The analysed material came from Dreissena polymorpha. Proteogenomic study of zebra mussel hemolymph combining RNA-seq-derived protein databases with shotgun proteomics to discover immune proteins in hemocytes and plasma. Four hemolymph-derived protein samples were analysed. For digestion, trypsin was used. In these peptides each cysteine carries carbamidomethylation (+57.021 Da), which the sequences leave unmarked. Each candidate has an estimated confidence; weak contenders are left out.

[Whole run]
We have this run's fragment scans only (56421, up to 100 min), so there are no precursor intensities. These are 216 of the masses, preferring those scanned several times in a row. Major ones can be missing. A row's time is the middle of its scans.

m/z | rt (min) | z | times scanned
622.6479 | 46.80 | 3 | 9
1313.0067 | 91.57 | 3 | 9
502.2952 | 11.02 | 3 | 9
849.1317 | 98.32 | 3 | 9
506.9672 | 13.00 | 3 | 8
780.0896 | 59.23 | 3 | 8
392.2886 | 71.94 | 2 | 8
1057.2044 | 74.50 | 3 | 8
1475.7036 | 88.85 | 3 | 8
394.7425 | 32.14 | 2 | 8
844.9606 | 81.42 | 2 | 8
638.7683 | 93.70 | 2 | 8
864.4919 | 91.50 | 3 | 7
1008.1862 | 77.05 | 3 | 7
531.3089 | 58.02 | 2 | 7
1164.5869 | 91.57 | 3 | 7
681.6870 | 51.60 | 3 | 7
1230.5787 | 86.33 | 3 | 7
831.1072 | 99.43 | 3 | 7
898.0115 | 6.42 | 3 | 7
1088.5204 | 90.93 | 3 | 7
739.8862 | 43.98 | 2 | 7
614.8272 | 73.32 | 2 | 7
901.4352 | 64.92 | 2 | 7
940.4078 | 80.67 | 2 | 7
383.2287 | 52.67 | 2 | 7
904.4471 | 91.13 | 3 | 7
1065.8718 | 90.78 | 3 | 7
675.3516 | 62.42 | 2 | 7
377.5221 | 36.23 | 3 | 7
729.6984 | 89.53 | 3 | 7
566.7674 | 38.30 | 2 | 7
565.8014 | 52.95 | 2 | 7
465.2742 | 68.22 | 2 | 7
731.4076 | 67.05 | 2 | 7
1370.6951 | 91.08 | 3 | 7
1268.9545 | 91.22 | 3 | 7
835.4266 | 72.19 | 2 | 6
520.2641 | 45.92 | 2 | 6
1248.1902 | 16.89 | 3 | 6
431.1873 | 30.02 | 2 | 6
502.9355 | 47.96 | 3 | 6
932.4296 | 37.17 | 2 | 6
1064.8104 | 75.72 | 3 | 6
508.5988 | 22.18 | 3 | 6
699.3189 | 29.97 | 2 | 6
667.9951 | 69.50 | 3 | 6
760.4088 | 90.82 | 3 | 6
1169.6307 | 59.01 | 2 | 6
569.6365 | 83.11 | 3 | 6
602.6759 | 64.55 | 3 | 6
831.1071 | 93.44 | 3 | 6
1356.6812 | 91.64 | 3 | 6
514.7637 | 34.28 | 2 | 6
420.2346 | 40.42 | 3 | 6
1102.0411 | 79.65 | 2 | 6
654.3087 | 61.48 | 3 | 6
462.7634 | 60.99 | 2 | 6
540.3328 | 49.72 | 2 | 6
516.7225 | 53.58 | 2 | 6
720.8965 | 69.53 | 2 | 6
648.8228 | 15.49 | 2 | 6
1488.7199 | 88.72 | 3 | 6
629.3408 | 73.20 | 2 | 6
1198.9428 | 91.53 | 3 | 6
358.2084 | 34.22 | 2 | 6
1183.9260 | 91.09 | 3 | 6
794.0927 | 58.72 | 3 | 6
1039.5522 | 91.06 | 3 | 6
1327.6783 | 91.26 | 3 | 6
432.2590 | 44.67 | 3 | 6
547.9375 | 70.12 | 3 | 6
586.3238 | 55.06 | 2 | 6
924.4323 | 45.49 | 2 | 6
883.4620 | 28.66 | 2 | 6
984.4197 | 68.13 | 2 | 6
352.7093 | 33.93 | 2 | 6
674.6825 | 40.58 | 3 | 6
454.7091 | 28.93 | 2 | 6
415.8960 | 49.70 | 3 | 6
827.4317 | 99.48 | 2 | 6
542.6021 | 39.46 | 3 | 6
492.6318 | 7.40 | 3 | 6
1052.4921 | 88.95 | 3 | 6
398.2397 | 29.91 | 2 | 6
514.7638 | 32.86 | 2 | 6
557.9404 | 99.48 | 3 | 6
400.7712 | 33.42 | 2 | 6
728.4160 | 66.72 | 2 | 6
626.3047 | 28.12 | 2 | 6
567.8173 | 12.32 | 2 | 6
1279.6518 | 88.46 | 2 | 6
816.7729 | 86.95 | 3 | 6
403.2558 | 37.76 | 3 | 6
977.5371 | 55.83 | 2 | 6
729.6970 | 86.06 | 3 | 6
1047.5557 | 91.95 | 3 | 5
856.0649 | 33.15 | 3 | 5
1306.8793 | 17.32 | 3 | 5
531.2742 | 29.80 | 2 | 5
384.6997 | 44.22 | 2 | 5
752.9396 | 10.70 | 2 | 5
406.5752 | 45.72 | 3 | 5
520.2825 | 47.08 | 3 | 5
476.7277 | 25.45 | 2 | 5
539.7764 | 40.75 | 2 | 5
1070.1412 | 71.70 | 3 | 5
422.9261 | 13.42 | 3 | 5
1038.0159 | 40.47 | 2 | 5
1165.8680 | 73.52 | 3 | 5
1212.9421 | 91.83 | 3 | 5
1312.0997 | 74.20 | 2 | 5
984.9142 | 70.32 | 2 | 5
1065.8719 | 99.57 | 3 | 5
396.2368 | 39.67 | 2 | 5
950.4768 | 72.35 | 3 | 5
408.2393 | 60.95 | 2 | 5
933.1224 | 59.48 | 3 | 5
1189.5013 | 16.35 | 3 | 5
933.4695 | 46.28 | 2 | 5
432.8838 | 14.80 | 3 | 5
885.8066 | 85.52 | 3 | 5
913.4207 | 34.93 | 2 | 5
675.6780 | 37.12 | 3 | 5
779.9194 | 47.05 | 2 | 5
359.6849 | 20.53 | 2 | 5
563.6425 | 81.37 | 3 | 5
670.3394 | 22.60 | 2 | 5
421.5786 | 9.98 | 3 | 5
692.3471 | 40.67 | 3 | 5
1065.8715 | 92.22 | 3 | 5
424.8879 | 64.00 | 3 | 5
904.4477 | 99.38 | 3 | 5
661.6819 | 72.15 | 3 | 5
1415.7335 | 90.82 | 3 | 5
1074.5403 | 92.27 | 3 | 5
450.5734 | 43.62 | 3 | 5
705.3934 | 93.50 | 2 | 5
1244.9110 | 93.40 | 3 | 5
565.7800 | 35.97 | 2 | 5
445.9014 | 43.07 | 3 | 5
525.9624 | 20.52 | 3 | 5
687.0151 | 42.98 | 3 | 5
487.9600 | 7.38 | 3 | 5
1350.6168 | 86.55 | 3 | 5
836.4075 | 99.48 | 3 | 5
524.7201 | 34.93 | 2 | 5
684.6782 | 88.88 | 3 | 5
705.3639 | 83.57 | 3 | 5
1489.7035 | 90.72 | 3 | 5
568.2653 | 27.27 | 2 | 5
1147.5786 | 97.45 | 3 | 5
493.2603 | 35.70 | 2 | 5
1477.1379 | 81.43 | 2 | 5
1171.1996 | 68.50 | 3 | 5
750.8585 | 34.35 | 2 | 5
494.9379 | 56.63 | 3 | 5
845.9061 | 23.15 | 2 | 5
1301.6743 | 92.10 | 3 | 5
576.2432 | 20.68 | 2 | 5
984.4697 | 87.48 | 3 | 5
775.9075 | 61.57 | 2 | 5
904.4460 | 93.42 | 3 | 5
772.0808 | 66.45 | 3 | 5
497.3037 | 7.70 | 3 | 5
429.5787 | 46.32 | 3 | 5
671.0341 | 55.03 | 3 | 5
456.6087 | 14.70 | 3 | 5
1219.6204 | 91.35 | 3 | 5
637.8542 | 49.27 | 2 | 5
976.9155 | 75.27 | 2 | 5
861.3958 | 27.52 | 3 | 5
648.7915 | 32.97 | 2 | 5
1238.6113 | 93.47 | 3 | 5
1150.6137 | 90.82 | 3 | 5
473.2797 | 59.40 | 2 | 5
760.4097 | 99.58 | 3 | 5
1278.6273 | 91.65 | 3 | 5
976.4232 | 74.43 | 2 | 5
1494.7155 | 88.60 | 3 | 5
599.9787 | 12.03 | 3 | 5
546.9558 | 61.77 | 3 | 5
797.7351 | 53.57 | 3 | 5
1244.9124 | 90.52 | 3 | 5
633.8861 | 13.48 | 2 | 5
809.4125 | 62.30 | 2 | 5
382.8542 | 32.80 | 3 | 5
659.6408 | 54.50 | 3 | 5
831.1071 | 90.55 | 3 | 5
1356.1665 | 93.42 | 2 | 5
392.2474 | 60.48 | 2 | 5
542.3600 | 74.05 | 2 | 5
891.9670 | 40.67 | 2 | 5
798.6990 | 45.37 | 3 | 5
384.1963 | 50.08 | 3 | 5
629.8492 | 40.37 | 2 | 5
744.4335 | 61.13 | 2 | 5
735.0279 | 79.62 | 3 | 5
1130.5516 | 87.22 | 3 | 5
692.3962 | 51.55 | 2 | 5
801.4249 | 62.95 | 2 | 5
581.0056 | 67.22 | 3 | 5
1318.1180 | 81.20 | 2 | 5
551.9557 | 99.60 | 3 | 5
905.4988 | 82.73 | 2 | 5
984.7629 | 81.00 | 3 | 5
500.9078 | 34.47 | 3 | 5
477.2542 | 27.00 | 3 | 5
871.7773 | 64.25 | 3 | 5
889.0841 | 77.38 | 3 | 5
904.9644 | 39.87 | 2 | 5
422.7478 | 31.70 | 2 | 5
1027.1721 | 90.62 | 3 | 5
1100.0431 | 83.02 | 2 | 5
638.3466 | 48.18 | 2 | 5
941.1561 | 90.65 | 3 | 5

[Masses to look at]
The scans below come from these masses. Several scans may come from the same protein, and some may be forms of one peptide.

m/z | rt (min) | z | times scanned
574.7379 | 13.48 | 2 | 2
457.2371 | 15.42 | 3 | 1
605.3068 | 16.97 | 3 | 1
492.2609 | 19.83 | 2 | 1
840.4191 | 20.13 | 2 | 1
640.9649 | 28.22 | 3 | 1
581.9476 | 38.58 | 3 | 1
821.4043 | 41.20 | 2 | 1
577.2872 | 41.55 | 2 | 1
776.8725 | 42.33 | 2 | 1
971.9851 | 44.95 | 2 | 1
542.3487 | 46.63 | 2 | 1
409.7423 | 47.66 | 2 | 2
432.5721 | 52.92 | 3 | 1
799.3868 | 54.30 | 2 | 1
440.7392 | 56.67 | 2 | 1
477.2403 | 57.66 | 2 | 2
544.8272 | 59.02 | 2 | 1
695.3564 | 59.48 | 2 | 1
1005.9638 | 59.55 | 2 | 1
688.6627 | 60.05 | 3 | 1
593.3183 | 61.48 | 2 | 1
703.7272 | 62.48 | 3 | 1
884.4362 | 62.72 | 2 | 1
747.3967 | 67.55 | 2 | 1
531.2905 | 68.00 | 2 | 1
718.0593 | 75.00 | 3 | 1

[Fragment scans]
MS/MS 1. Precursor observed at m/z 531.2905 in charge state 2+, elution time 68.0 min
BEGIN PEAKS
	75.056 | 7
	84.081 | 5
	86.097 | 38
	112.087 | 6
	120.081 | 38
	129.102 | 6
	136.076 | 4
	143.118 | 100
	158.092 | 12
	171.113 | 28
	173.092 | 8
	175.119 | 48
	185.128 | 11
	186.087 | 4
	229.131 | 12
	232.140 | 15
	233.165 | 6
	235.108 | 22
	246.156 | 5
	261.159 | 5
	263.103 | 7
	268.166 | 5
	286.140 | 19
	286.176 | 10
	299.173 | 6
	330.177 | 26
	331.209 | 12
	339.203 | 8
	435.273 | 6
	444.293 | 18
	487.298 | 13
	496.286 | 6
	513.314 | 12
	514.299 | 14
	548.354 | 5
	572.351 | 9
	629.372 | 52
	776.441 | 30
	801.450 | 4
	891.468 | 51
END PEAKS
Best hit: GIDFGQIVGR - 99%
Annotated peaks: 86.097 imm. L/I; 112.087 imm. R-NH3; 120.081 imm. F; 143.118 a2; 158.092 y1-NH3; 171.113 b2; 175.119 y1; 186.087 internal GQ; 232.140 y2; 235.108 internal DF-CO; 263.103 internal DF; 286.140 b3; 299.173 internal GQI; 331.209 y3; 444.293 y4; 572.351 y5; 629.372 y6; 776.441 y7; 891.468 y8

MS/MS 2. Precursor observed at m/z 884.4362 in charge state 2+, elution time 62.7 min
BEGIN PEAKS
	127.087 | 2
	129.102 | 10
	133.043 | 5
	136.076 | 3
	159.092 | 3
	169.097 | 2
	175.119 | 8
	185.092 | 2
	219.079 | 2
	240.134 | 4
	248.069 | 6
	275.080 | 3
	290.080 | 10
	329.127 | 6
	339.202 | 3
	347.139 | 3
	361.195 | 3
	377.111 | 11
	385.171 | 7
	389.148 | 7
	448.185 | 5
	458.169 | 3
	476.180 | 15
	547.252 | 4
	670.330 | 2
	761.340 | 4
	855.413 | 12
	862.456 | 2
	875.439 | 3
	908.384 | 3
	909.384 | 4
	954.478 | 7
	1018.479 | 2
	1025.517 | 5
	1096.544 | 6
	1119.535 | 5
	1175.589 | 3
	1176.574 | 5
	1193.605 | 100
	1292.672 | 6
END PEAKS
Best hit: VSCEVPAAVANGFYAGR - 90%
Annotated peaks: 133.043 imm. C(cam); 136.076 imm. Y; 169.097 b2-H2O; 175.119 y1; 240.134 internal PAA; 248.069 internal SC; 290.080 internal CE; 329.127 b3-H2O; 339.202 internal VPAA; 347.139 b3; 377.111 internal SCE; 389.148 internal CEV; 448.185 a4; 458.169 b4-H2O; 476.180 b4; 670.330 y6; 855.413 y8; 954.478 y9; 1025.517 y10; 1096.544 y11; 1176.574 y12-NH3; 1193.605 y12; 1292.672 y13

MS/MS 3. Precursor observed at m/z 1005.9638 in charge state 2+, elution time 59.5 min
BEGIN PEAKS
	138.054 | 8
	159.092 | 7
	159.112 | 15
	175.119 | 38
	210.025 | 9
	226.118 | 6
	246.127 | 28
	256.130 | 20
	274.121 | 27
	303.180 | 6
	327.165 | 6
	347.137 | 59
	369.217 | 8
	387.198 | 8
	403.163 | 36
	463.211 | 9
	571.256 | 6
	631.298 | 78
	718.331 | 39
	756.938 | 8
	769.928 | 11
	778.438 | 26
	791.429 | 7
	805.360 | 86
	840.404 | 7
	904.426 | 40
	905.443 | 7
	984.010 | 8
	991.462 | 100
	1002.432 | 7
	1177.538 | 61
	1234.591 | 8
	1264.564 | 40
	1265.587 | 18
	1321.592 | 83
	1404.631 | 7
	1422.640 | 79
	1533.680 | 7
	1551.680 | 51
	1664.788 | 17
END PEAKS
Best hit: SVCLETGSWSVSSPACQR - 90%
Annotated peaks: 159.092 imm. W; 159.112 a2; 175.119 y1; 246.127 internal CL-CO; 256.130 internal SPA; 274.121 internal CL; 303.180 y2; 347.137 b3; 403.163 internal CLE; 463.211 y3; 571.256 b5-H2O; 631.298 y5; 718.331 y6; 805.360 y7; 904.426 y8; 991.462 y9; 1002.432 b9-H2O; 1177.538 y10; 1264.564 y11; 1321.592 y12; 1404.631 y13-H2O; 1422.640 y13; 1533.680 y14-H2O; 1551.680 y14; 1664.788 y15

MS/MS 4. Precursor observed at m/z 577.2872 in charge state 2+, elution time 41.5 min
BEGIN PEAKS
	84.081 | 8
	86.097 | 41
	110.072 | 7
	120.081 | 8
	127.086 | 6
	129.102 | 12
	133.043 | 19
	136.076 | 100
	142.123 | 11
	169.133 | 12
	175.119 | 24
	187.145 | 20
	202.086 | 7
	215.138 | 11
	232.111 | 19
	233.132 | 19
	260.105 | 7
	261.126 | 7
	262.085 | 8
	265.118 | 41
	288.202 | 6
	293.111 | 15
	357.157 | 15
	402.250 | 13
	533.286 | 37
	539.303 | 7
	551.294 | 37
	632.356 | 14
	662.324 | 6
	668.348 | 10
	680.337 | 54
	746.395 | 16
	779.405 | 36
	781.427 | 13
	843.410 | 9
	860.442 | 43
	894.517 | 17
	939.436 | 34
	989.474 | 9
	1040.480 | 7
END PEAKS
Best hit: LTCVEGYVGR - 99%
Annotated peaks: 86.097 imm. L/I; 133.043 imm. C(cam); 136.076 imm. Y; 175.119 y1; 187.145 a2; 215.138 b2; 232.111 internal CV-CO; 260.105 internal CV; 262.085 internal TC; 357.157 b3-H2O; 551.294 y5; 662.324 y6-H2O; 680.337 y6; 779.405 y7; 939.436 y8; 1040.480 y9
Looks chimeric with: M[+15.9949]ILLEIHNR (2+), giving 261.126 b2; 539.303 y4; 668.348 y5; 781.427 y6; 894.517 y7

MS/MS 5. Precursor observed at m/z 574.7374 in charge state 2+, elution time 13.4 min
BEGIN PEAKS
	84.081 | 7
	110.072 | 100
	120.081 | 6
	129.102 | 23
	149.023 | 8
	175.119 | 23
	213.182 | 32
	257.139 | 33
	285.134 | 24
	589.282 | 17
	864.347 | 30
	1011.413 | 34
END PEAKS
Best hit: HFCDYNHR - 90%
Annotated peaks: 110.072 imm. H; 120.081 imm. F; 175.119 y1; 257.139 a2; 285.134 b2; 589.282 y4; 864.347 y6; 1011.413 y7

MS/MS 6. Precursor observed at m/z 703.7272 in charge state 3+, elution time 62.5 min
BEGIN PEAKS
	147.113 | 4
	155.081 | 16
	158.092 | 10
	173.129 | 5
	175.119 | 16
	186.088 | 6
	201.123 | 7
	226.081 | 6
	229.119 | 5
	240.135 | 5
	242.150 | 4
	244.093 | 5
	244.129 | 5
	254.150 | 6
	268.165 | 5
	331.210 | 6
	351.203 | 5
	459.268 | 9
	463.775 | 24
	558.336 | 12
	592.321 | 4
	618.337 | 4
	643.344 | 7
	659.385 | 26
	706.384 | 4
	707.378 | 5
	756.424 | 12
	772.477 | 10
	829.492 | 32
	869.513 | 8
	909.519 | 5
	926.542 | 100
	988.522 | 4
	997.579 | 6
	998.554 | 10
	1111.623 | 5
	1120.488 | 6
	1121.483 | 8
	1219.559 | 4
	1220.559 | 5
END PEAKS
Best hit: ASLQKDLIENAPGLTVQGVR - 99%
Annotated peaks: 155.081 internal PG; 158.092 y1-NH3; 173.129 internal SL-CO; 175.119 y1; 186.088 internal NA; 201.123 internal SL; 226.081 internal EN-H2O; 229.119 internal DL; 242.150 internal LQ; 244.093 internal EN; 244.129 internal KD; 254.150 b3-H2O; 268.165 internal PGL; 331.210 y3; 459.268 y4; 463.775 y9^2+; 558.336 y5; 592.321 b11^2+; 643.344 b6; 659.385 y6; 756.424 b7; 829.492 y8; 869.513 b8; 909.519 y9-NH3; 926.542 y9; 997.579 y10; 998.554 b9; 1111.623 y11

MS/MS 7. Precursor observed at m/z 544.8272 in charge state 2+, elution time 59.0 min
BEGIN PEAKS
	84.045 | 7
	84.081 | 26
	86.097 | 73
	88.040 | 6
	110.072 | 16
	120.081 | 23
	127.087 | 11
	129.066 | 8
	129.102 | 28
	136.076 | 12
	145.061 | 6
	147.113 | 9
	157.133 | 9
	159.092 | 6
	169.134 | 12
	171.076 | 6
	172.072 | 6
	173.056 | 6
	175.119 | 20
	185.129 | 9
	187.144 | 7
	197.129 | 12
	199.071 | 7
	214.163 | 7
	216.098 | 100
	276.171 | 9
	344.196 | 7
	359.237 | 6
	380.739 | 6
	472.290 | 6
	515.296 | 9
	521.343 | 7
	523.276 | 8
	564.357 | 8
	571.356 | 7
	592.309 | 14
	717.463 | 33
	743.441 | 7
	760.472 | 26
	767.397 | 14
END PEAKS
Best hit: TNLPVFK[+43.0058]VK - 85%
Annotated peaks: 84.081 imm. K-NH3; 86.097 imm. L/I; 120.081 imm. F; 129.102 y1-H2O; 147.113 y1; 169.134 internal PV-CO; 197.129 internal PV; 199.071 b2-NH3; 216.098 b2; 344.196 internal PVF; 380.739 y6^2+; 515.296 internal PVFK[+43.0058]; 743.441 y6-NH3; 760.472 y6

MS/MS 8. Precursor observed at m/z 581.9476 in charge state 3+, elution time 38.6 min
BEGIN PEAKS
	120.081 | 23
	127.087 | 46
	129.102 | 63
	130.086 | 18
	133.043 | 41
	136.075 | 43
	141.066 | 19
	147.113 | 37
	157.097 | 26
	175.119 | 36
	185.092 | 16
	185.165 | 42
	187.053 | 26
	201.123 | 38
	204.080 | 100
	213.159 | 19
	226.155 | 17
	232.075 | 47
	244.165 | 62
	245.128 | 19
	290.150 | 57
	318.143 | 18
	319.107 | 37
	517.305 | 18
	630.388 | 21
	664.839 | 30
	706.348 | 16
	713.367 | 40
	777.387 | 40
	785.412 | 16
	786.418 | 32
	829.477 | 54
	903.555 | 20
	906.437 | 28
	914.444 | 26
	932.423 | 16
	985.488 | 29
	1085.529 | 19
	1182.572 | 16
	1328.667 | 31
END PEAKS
Best hit: CASPPFVAHANYANPK - 99%
Annotated peaks: 120.081 imm. F; 129.102 y1-H2O; 130.086 y1-NH3; 133.043 a1; 136.075 imm. Y; 147.113 y1; 157.097 internal SP-CO; 185.092 internal SP; 204.080 a2; 226.155 y2-H2O; 232.075 b2; 244.165 y2; 245.128 internal PF; 319.107 b3; 664.839 y12^2+; 706.348 y6; 713.367 y13^2+; 777.387 y7; 914.444 y8; 985.488 y9; 1328.667 y12

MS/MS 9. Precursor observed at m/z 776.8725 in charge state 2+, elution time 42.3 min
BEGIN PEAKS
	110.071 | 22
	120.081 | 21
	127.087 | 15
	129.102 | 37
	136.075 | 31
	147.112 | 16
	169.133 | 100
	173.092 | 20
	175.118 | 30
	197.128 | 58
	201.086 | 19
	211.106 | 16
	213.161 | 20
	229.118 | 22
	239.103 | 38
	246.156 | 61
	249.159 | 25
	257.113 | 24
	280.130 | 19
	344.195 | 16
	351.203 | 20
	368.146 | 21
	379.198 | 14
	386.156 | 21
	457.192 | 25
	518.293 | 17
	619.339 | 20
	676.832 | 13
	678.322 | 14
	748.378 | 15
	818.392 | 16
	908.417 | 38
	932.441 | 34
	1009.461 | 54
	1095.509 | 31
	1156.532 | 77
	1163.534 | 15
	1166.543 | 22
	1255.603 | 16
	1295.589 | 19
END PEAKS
Best hit: EAPVFTCETGSVQK - 99%
Annotated peaks: 120.081 imm. F; 129.102 y1-H2O; 147.112 y1; 173.092 a2; 201.086 b2; 280.130 b3-H2O; 344.195 internal PVF; 379.198 b4-H2O; 518.293 y5; 619.339 y6; 676.832 y12^2+; 748.378 y7; 908.417 y8; 1009.461 y9; 1156.532 y10; 1255.603 y11

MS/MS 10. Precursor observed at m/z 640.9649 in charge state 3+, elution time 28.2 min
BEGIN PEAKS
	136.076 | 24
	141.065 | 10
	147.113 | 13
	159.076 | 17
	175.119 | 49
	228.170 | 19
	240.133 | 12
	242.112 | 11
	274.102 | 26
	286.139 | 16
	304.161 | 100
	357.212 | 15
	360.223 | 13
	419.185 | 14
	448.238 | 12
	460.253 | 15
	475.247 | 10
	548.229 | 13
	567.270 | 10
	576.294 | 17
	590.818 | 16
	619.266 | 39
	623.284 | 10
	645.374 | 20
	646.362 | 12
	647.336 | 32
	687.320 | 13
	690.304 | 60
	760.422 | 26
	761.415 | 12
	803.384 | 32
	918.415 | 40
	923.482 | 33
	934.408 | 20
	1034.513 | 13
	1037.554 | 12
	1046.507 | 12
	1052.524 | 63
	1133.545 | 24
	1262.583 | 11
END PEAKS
Best hit: GTTGDVQESKDIAAEDER - 99%
Annotated peaks: 141.065 b2-H2O; 159.076 b2; 175.119 y1; 242.112 b3-H2O; 274.102 internal TGD; 304.161 y2; 419.185 y3; 548.229 y4; 567.270 y10^2+; 619.266 y5; 623.284 y11-NH3^2+; 687.320 b14^2+; 690.304 y6; 803.384 y7; 918.415 y8; 1046.507 y9; 1133.545 y10; 1262.583 y11
Looks chimeric with: VKEYLATDNVK (2+), giving 147.113 y1; 228.170 b2; 357.212 b3; 360.223 y3; 475.247 y4; 576.294 y5; 647.336 y6; 760.422 y7; 923.482 y8; 1034.513 b9; 1052.524 y9

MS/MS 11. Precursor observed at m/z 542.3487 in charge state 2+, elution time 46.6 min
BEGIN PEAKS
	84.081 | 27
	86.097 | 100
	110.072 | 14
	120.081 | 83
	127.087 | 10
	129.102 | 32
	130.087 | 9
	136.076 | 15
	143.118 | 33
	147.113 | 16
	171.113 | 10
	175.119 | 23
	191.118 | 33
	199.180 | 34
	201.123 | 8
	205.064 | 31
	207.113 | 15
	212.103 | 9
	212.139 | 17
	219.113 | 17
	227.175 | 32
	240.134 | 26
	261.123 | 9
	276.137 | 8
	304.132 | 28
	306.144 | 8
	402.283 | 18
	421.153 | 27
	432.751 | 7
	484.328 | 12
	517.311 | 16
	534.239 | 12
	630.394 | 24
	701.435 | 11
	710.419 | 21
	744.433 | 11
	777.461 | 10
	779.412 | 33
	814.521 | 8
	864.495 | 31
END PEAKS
Best hit: IILNQLKNK - 45% or LLIAVQK[+43.0058]QK - 15% or [+43.0058]-LLIAVQKQK - 10%
Annotated peaks for the first candidate: 84.081 imm. K-NH3; 86.097 imm. L/I; 129.102 y1-H2O; 130.087 y1-NH3; 147.113 y1; 199.180 a2; 227.175 b2; 484.328 y4-H2O; 630.394 y5; 744.433 y6

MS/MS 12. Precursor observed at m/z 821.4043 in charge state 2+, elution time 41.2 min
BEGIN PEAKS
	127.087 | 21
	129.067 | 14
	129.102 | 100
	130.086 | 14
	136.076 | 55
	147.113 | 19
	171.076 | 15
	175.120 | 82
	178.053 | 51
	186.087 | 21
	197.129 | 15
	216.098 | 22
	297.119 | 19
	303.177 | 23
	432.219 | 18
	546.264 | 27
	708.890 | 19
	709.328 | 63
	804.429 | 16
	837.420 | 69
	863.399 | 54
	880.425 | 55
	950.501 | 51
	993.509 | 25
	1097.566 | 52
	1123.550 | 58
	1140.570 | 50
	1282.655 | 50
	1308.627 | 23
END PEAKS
Best hit: [+43.0058]-TSQGQFIKYNEQR - 45% or TSQGQFIK[+43.0058]YNEQR - 30%
Annotated peaks for the first candidate: 136.076 imm. Y; 175.120 y1; 186.087 internal QG; 216.098 internal SQ; 303.177 y2; 432.219 y3; 546.264 y4; 709.328 y5; 837.420 y6; 950.501 y7; 1097.566 y8; 1282.655 y10

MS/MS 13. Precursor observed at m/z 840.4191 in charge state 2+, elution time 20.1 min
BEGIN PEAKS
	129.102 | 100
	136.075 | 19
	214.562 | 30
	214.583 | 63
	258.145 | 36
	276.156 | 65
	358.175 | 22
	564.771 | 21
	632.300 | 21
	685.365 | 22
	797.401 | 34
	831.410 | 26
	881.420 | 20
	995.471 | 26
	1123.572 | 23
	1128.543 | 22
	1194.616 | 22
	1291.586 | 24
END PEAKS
Best hit: GGKDQAKNEAEYIEK - 99%
Annotated peaks: 129.102 y1-H2O; 136.075 imm. Y; 258.145 y2-H2O; 276.156 y2; 358.175 b4; 564.771 b11^2+; 685.365 b7; 831.410 parent-H2O^2+; 881.420 y7; 995.471 y8; 1123.572 y9; 1128.543 b11; 1194.616 y10; 1291.586 b12

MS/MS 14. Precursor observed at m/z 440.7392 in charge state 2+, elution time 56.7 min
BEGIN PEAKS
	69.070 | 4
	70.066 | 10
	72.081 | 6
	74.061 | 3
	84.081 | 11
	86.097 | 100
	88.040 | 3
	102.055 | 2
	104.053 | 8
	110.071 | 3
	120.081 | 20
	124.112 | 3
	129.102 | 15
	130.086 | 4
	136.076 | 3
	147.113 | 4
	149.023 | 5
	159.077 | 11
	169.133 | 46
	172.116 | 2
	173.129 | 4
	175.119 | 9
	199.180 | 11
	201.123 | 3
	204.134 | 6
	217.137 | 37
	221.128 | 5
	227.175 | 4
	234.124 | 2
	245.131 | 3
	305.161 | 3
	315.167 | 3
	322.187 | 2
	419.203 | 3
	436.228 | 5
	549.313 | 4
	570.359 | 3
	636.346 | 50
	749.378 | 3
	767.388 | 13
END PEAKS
Best hit: IMSLNFR - 99%
Annotated peaks: 86.097 imm. L/I; 104.053 imm. M; 120.081 imm. F; 173.129 internal SL-CO; 175.119 y1; 201.123 internal SL; 217.137 a2; 245.131 b2; 305.161 y2-NH3; 315.167 internal SLN; 322.187 y2; 419.203 y3-NH3; 436.228 y3; 549.313 y4; 636.346 y5; 749.378 y6-H2O; 767.388 y6

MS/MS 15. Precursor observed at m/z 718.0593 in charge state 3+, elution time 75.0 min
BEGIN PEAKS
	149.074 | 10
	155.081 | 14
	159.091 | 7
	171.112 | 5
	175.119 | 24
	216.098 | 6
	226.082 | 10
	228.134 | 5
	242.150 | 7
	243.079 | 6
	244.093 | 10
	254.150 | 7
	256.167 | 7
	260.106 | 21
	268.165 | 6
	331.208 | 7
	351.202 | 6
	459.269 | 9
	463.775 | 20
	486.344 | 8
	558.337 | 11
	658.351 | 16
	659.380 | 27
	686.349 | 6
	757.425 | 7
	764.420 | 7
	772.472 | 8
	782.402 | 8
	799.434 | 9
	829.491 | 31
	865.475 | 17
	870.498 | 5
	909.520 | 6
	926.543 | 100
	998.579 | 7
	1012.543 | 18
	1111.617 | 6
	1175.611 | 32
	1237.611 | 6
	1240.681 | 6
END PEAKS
Compared with scan 6, this peptide measures about 43.00 Da heavier. The peaks in common include scan 6's y3, y4, y5, y6, y8, y9, y9^2+ and y11. Shifted by that mass: that scan's b6 to 686.349, b7 to 799.434.
Best hit: ASLQK[+43.0058]DLIENAPGLTVQGVR - 90%
Annotated peaks: 155.081 internal PG; 171.112 internal GL; 175.119 y1; 216.098 internal EN-CO; 226.082 internal EN-H2O; 228.134 internal VQ; 242.150 internal LQ; 244.093 internal EN; 254.150 b3-H2O; 268.165 internal PGL; 331.208 y3; 459.269 y4; 463.775 y9^2+; 558.337 y5; 658.351 a6; 659.380 y6; 686.349 b6; 772.472 y7; 782.402 b7-NH3; 799.434 b7; 829.491 y8; 909.520 y9-NH3; 926.543 y9; 1111.617 y11; 1240.681 y12

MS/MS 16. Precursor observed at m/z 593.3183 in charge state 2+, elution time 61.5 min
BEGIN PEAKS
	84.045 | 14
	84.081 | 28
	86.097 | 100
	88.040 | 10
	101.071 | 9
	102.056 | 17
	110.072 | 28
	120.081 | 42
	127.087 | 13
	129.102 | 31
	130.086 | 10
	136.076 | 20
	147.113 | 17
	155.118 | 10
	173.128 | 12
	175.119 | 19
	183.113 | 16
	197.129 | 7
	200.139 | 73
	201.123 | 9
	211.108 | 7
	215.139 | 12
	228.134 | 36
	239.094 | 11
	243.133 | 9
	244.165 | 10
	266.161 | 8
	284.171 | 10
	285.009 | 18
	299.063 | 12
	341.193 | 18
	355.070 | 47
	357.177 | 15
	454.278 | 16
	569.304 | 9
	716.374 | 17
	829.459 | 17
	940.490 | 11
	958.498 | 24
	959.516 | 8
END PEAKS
Best hit: NLELFDIGHK - 99%
Annotated peaks: 84.045 imm. E-H2O; 84.081 imm. K-NH3; 86.097 imm. L/I; 88.040 imm. D; 102.056 imm. E; 110.072 imm. H; 120.081 imm. F; 129.102 y1-H2O; 130.086 y1-NH3; 147.113 y1; 200.139 a2; 211.108 b2-NH3; 215.139 internal LE-CO; 228.134 b2; 243.133 internal LE; 266.161 y2-H2O; 284.171 y2; 341.193 y3; 357.177 b3; 454.278 y4; 569.304 y5; 716.374 y6; 829.459 y7; 940.490 y8-H2O; 958.498 y8

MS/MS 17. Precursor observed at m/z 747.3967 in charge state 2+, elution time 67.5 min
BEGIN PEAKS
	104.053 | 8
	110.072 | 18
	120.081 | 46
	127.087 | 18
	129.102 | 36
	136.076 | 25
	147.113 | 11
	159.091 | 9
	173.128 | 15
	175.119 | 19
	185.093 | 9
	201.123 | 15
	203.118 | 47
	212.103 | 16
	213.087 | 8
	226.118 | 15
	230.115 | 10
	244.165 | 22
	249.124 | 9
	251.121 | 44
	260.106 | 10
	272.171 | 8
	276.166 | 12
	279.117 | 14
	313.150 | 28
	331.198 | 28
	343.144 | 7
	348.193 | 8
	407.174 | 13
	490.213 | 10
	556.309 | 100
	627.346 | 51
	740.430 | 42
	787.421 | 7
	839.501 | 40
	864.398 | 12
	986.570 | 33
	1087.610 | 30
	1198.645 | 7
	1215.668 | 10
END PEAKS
Best hit: FMQTFVLAPQSPK - 99%
Annotated peaks: 104.053 imm. M; 120.081 imm. F; 129.102 y1-H2O; 147.113 y1; 185.093 internal SP; 212.103 internal QT-H2O; 226.118 internal PQ; 230.115 internal QT; 244.165 y2; 249.124 internal TF; 251.121 a2; 260.106 internal MQ; 279.117 b2; 313.150 internal PQS; 331.198 y3; 348.193 internal TFV; 407.174 b3; 490.213 b4-H2O; 556.309 y5; 627.346 y6; 740.430 y7; 839.501 y8; 986.570 y9; 1087.610 y10; 1198.645 y11-NH3; 1215.668 y11

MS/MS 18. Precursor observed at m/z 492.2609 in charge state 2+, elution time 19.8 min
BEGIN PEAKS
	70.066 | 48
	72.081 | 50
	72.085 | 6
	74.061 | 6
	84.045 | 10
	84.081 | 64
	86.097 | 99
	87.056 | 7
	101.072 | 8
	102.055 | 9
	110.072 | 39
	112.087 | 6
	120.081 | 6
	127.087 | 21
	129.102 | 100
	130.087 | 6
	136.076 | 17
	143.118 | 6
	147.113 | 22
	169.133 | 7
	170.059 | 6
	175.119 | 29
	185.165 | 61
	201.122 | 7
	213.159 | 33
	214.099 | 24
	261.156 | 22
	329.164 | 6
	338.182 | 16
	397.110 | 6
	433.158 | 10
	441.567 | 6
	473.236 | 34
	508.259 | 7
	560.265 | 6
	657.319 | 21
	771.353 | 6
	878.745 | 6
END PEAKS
Best hit: VINPSPDNK - 99%
Annotated peaks: 70.066 imm. P; 72.081 imm. V; 84.081 imm. K-NH3; 86.097 imm. L/I; 87.056 imm. N; 129.102 y1-H2O; 130.087 y1-NH3; 147.113 y1; 185.165 a2; 213.159 b2; 261.156 y2; 329.164 y6^2+; 473.236 y4; 560.265 y5; 657.319 y6; 771.353 y7

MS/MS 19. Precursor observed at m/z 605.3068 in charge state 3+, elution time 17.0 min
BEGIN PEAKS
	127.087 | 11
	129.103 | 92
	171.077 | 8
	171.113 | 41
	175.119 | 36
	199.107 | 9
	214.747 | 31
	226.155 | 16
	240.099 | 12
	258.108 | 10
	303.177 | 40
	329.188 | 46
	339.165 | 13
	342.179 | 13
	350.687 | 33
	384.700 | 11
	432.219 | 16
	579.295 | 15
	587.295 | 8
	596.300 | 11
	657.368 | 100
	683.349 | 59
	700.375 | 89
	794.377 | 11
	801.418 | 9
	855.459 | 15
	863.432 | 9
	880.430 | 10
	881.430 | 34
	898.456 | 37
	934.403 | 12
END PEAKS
Best hit: QEVKQDTSPTPK[+43.0058]EQR - 55% or QEVK[+43.0058]QDTSPTPKEQR - 30%
Annotated peaks for the first candidate: 171.113 internal PT-CO; 175.119 y1; 199.107 internal PT; 240.099 b2-H2O; 258.108 b2; 303.177 y2; 329.188 a3; 339.165 b3-H2O; 342.179 y5-NH3^2+; 350.687 y5^2+; 432.219 y3; 596.300 b5-NH3; 683.349 y5-NH3; 700.375 y5; 801.418 y6; 881.430 y7-NH3; 898.456 y7

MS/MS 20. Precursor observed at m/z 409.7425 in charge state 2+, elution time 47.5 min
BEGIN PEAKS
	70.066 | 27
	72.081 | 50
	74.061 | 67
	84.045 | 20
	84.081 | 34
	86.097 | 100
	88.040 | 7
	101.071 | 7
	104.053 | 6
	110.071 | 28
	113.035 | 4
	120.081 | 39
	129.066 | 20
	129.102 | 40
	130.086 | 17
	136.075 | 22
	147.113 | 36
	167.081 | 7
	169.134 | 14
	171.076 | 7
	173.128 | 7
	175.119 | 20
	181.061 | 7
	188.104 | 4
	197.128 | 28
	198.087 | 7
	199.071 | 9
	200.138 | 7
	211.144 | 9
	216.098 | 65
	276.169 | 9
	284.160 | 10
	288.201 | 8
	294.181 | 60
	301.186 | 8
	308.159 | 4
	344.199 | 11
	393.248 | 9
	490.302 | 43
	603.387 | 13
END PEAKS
Compared with scan 7, the neutral mass is about 270.17 Da lighter. Recurring here: scan 7's b2 and y1. Moved by the same mass: that scan's y6 to 490.302 (y4 here).
Best hit: TNLPVFK - 99%
Annotated peaks: 70.066 imm. P; 72.081 imm. V; 74.061 a1; 84.081 imm. K-NH3; 86.097 imm. L/I; 120.081 imm. F; 129.102 y1-H2O; 130.086 y1-NH3; 147.113 y1; 169.134 internal PV-CO; 188.104 a2; 197.128 internal PV; 198.087 b2-H2O; 199.071 b2-NH3; 211.144 internal LP; 216.098 b2; 276.169 y2-H2O; 294.181 y2; 301.186 a3; 344.199 internal PVF; 393.248 y3; 490.302 y4; 603.387 y5

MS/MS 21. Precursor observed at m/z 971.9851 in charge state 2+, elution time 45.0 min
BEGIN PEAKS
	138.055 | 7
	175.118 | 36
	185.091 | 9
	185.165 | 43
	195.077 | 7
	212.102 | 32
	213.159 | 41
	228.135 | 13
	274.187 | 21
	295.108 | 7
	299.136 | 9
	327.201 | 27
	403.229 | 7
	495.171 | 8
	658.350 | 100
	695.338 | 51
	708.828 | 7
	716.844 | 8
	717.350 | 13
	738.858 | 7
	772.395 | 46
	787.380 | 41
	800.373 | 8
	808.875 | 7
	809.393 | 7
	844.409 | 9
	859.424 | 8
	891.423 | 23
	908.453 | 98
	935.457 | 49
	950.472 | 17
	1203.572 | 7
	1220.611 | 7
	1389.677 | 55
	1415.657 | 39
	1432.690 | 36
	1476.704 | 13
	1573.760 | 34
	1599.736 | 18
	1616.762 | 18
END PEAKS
Best hit: unassigned

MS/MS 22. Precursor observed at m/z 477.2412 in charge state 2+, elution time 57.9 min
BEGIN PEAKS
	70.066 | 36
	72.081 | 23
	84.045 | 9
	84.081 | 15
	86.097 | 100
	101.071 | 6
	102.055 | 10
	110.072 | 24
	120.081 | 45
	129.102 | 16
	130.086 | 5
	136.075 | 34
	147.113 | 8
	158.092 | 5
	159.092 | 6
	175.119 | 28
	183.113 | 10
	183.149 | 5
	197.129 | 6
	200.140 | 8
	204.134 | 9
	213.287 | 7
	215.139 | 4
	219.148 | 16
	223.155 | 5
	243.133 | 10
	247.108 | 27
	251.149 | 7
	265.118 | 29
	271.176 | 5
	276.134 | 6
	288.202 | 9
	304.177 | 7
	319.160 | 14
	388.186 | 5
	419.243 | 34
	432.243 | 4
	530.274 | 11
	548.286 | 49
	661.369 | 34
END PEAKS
Best hit: EYLEMLR - 99%
Annotated peaks: 84.045 imm. E-H2O; 86.097 imm. L/I; 102.055 a1; 136.075 imm. Y; 158.092 y1-NH3; 175.119 y1; 215.139 internal LE-CO; 243.133 internal LE; 265.118 a2; 271.176 y2-NH3; 288.202 y2; 388.186 b3-H2O; 419.243 y3; 530.274 y4-H2O; 548.286 y4; 661.369 y5

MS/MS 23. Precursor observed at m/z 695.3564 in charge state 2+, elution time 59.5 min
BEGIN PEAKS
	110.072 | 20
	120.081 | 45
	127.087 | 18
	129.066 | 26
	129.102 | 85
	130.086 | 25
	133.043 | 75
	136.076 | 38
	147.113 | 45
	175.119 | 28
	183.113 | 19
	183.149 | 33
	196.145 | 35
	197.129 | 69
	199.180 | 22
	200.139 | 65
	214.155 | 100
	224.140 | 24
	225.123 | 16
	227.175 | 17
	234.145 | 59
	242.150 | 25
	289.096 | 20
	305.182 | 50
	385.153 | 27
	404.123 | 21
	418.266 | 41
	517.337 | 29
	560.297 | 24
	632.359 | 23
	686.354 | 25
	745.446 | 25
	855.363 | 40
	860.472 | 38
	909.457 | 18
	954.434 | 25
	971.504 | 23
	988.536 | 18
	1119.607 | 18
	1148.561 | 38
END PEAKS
Best hit: QICQDLDVLASK - 99%
Annotated peaks: 129.102 y1-H2O; 130.086 y1-NH3; 133.043 imm. C(cam); 147.113 y1; 214.155 a2; 224.140 b2-H2O; 225.123 b2-NH3; 234.145 y2; 242.150 b2; 289.096 internal CQ; 305.182 y3; 385.153 b3-NH3; 404.123 internal CQD; 418.266 y4; 517.337 y5; 632.359 y6; 686.354 parent-H2O^2+; 745.446 y7; 855.363 b7-H2O; 860.472 y8; 954.434 b8-H2O; 971.504 y9-NH3; 988.536 y9; 1148.561 y10

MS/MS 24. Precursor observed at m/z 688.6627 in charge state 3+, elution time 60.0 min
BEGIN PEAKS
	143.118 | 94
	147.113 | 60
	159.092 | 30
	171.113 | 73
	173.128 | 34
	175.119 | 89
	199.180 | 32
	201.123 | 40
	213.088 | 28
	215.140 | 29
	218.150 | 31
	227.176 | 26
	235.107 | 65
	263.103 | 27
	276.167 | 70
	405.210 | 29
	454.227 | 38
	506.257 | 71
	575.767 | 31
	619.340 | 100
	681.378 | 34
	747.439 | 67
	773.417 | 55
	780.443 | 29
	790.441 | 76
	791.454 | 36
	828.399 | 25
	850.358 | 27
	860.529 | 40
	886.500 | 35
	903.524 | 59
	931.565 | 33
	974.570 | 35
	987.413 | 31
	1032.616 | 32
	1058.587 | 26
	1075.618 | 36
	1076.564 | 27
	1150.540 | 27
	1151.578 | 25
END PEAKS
Best hit: KLEEANFLMHEMENEAK with an M+1 precursor - 45%
Annotated peaks: 147.113 y1; 201.123 y2-NH3; 218.150 y2; 850.358 y7; 987.413 y8; 1076.564 b9

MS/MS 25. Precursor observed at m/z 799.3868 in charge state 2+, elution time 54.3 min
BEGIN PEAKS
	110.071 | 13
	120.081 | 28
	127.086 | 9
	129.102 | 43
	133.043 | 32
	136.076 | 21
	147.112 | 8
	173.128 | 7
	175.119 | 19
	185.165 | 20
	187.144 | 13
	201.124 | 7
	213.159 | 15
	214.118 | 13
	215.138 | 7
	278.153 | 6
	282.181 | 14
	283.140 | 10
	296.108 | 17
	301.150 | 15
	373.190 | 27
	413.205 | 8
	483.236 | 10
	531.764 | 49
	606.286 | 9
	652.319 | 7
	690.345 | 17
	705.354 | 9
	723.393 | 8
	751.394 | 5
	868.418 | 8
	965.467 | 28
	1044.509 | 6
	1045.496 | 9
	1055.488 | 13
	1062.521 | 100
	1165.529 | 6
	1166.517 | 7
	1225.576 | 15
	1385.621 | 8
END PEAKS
Best hit: LVCYPPYVTENSR - 99%
Annotated peaks: 133.043 imm. C(cam); 136.076 imm. Y; 173.128 internal VT-CO; 175.119 y1; 185.165 a2; 201.124 internal VT; 213.159 b2; 373.190 b3; 483.236 y8^2+; 531.764 y9^2+; 606.286 y5; 705.354 y6; 868.418 y7; 965.467 y8; 1044.509 y9-H2O; 1045.496 y9-NH3; 1062.521 y9; 1225.576 y10; 1385.621 y11

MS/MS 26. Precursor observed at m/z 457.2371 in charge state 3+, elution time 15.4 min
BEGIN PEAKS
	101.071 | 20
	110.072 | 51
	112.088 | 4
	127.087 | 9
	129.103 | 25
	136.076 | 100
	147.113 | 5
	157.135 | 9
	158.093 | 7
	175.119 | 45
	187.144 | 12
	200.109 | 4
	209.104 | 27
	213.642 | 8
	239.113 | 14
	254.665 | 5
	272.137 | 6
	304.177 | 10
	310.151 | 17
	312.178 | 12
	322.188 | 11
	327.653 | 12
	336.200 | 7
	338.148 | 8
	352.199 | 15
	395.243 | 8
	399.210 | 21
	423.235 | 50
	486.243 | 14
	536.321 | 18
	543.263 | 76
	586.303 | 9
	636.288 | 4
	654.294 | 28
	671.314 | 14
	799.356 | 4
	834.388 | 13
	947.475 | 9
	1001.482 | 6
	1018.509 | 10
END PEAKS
Best hit: ITHAIYQGSSHR - 99%
Annotated peaks: 101.071 imm. Q; 110.072 imm. H; 112.088 imm. R-NH3; 136.076 imm. Y; 158.093 y1-NH3; 175.119 y1; 187.144 a2; 200.109 y3^2+; 209.104 internal HA; 239.113 internal TH; 272.137 y5^2+; 310.151 internal THA; 312.178 y2; 322.188 internal HAI; 327.653 y6-NH3^2+; 352.199 b3; 395.243 a4; 399.210 y3; 423.235 b4; 486.243 y4; 536.321 b5; 543.263 y5; 654.294 y6-NH3; 671.314 y6; 834.388 y7; 947.475 y8; 1001.482 y9-NH3; 1018.509 y9

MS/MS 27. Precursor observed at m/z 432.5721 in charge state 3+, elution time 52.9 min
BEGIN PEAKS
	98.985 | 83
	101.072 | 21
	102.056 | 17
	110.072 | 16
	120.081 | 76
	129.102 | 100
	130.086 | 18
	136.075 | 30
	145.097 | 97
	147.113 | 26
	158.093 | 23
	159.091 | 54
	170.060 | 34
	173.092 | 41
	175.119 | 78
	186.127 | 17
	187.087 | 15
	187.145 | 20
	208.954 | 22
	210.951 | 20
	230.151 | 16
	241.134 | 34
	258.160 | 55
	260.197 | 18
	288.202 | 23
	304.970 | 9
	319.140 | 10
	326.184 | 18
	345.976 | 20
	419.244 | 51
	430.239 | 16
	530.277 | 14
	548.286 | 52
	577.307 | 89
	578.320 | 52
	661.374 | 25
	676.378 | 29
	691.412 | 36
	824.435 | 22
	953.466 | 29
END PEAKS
Compared with scan 22, this peptide measures about 342.23 Da heavier. Recurring here: scan 22's y1, y2, y3, y4 and y5.
Best hit: LTKEYLEMLR - 99%
Annotated peaks: 102.056 imm. E; 136.075 imm. Y; 158.093 y1-NH3; 175.119 y1; 187.145 a2; 288.202 y2; 419.244 y3; 530.277 y4-H2O; 548.286 y4; 661.374 y5; 824.435 y6; 953.466 y7

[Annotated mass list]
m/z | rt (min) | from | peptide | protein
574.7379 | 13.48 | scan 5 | HFCDYNHR | Galectin (A0A9D4H1M0)
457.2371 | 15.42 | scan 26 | ITHAIYQGSSHR | Sushi, von Willebrand factor type A, EGF and pentraxin domain-containing protein 1 (A0A9D3Y9T2)
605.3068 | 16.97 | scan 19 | QEVKQDTSPTPK[+43.0058]EQR (site uncertain) | Ras GTPase-activating protein-binding protein 2 (A0A9D4LUI1)
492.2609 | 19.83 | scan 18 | VINPSPDNK | Sushi, von Willebrand factor type A, EGF and pentraxin domain-containing protein 1 (A0A9D3Y9T2)
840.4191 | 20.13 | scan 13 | GGKDQAKNEAEYIEK | Acetyl-coenzyme A carboxylase carboxyl transferase subunit beta domain-containing protein (A0A9D4FW99)
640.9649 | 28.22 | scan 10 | GTTGDVQESKDIAAEDER | BMERB domain-containing protein (A0A9D4LCG9)
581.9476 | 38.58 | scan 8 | CASPPFVAHANYANPK | Sushi, von Willebrand factor type A, EGF and pentraxin domain-containing protein 1 (A0A9D3Y9T2)
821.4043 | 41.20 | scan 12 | [+43.0058]-TSQGQFIKYNEQR (only a guess) | Ras GTPase-activating protein-binding protein 2 (A0A9D4LUI1), if the peptide is right
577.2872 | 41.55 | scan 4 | LTCVEGYVGR | Sushi, von Willebrand factor type A, EGF and pentraxin domain-containing protein 1 (A0A9D3Y9T2)
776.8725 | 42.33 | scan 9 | EAPVFTCETGSVQK | Sushi, von Willebrand factor type A, EGF and pentraxin domain-containing protein 1 (A0A9D3Y9T2)
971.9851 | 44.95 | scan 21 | unassigned | -
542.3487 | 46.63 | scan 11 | IILNQLKNK (only a guess) | -
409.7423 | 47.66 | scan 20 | TNLPVFK | Sorting nexin-3 (A0A9D4D1Z1)
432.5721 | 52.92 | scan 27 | LTKEYLEMLR | Band 7 domain-containing protein (A0A9D4M980)
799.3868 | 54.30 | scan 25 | LVCYPPYVTENSR | Sushi, von Willebrand factor type A, EGF and pentraxin domain-containing protein 1 (A0A9D3Y9T2)
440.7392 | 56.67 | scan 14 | IMSLNFR | Ras GTPase-activating protein-binding protein 2 (A0A9D4LUI1)
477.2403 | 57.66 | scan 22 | EYLEMLR | Band 7 domain-containing protein (A0A9D4M980)
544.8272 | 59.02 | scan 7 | TNLPVFK[+43.0058]VK | Sorting nexin-3 (A0A9D4D1Z1)
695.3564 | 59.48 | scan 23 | QICQDLDVLASK | Acetyl-coenzyme A carboxylase carboxyl transferase subunit beta domain-containing protein (A0A9D4FW99)
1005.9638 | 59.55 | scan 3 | SVCLETGSWSVSSPACQR | Sushi, von Willebrand factor type A, EGF and pentraxin domain-containing protein 1 (A0A9D3Y9T2)
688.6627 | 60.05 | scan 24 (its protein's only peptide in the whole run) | KLEEANFLMHEMENEAK with an M+1 precursor (only a guess) | t-SNARE coiled-coil homology domain-containing protein (A0A9D4L2Q6), if the peptide is right (rests on one peptide)
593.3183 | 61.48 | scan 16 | NLELFDIGHK | Sushi, von Willebrand factor type A, EGF and pentraxin domain-containing protein 1 (A0A9D3Y9T2)
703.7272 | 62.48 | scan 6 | ASLQKDLIENAPGLTVQGVR | Band 7 domain-containing protein (A0A9D4M980)
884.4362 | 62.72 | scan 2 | VSCEVPAAVANGFYAGR | Sushi, von Willebrand factor type A, EGF and pentraxin domain-containing protein 1 (A0A9D3Y9T2)
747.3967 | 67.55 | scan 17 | FMQTFVLAPQSPK | Ras GTPase-activating protein-binding protein 2 (A0A9D4LUI1)
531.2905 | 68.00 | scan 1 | GIDFGQIVGR | Sushi, von Willebrand factor type A, EGF and pentraxin domain-containing protein 1 (A0A9D3Y9T2)
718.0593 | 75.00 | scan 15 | ASLQK[+43.0058]DLIENAPGLTVQGVR | Band 7 domain-containing protein (A0A9D4M980)

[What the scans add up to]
- Scans 1, 2, 3, 4, 8, 9, 16, 18, 25 and 26: 10 peptides of Sushi, von Willebrand factor type A, EGF and pentraxin domain-containing protein 1 (DPMN_082738, A0A9D3Y9T2). These scans cover residues 958-971, 1726-1734, 1969-1978, 2020-2036, 2080-2105, 2552-2564, 2814-2823, 3149-3160 and 3358-3375 of its 3661 residues.
- Scans 6, 15, 22 and 27: 3 peptides of Band 7 domain-containing protein (DPMN_035263, A0A9D4M980). These scans cover residues 167-186 and 293-302 of its 342 residues.
- Scans 7 and 20: 2 peptides of Sorting nexin-3 (DPMN_043234, A0A9D4D1Z1). These scans cover residues 53-61 of its 160 residues.
- Scans 13 and 23: 2 peptides of Acetyl-coenzyme A carboxylase carboxyl transferase subunit beta domain-containing protein (DPMN_132503, A0A9D4FW99). These scans cover residues 102-116 and 132-143 of its 157 residues.
- Scans 14, 17 and 19: 3 peptides of Ras GTPase-activating protein-binding protein 2 (DPMN_027039, A0A9D4LUI1). These scans cover residues 65-71, 108-120 and 283-297 of its 471 residues. Scan 12 may belong here too.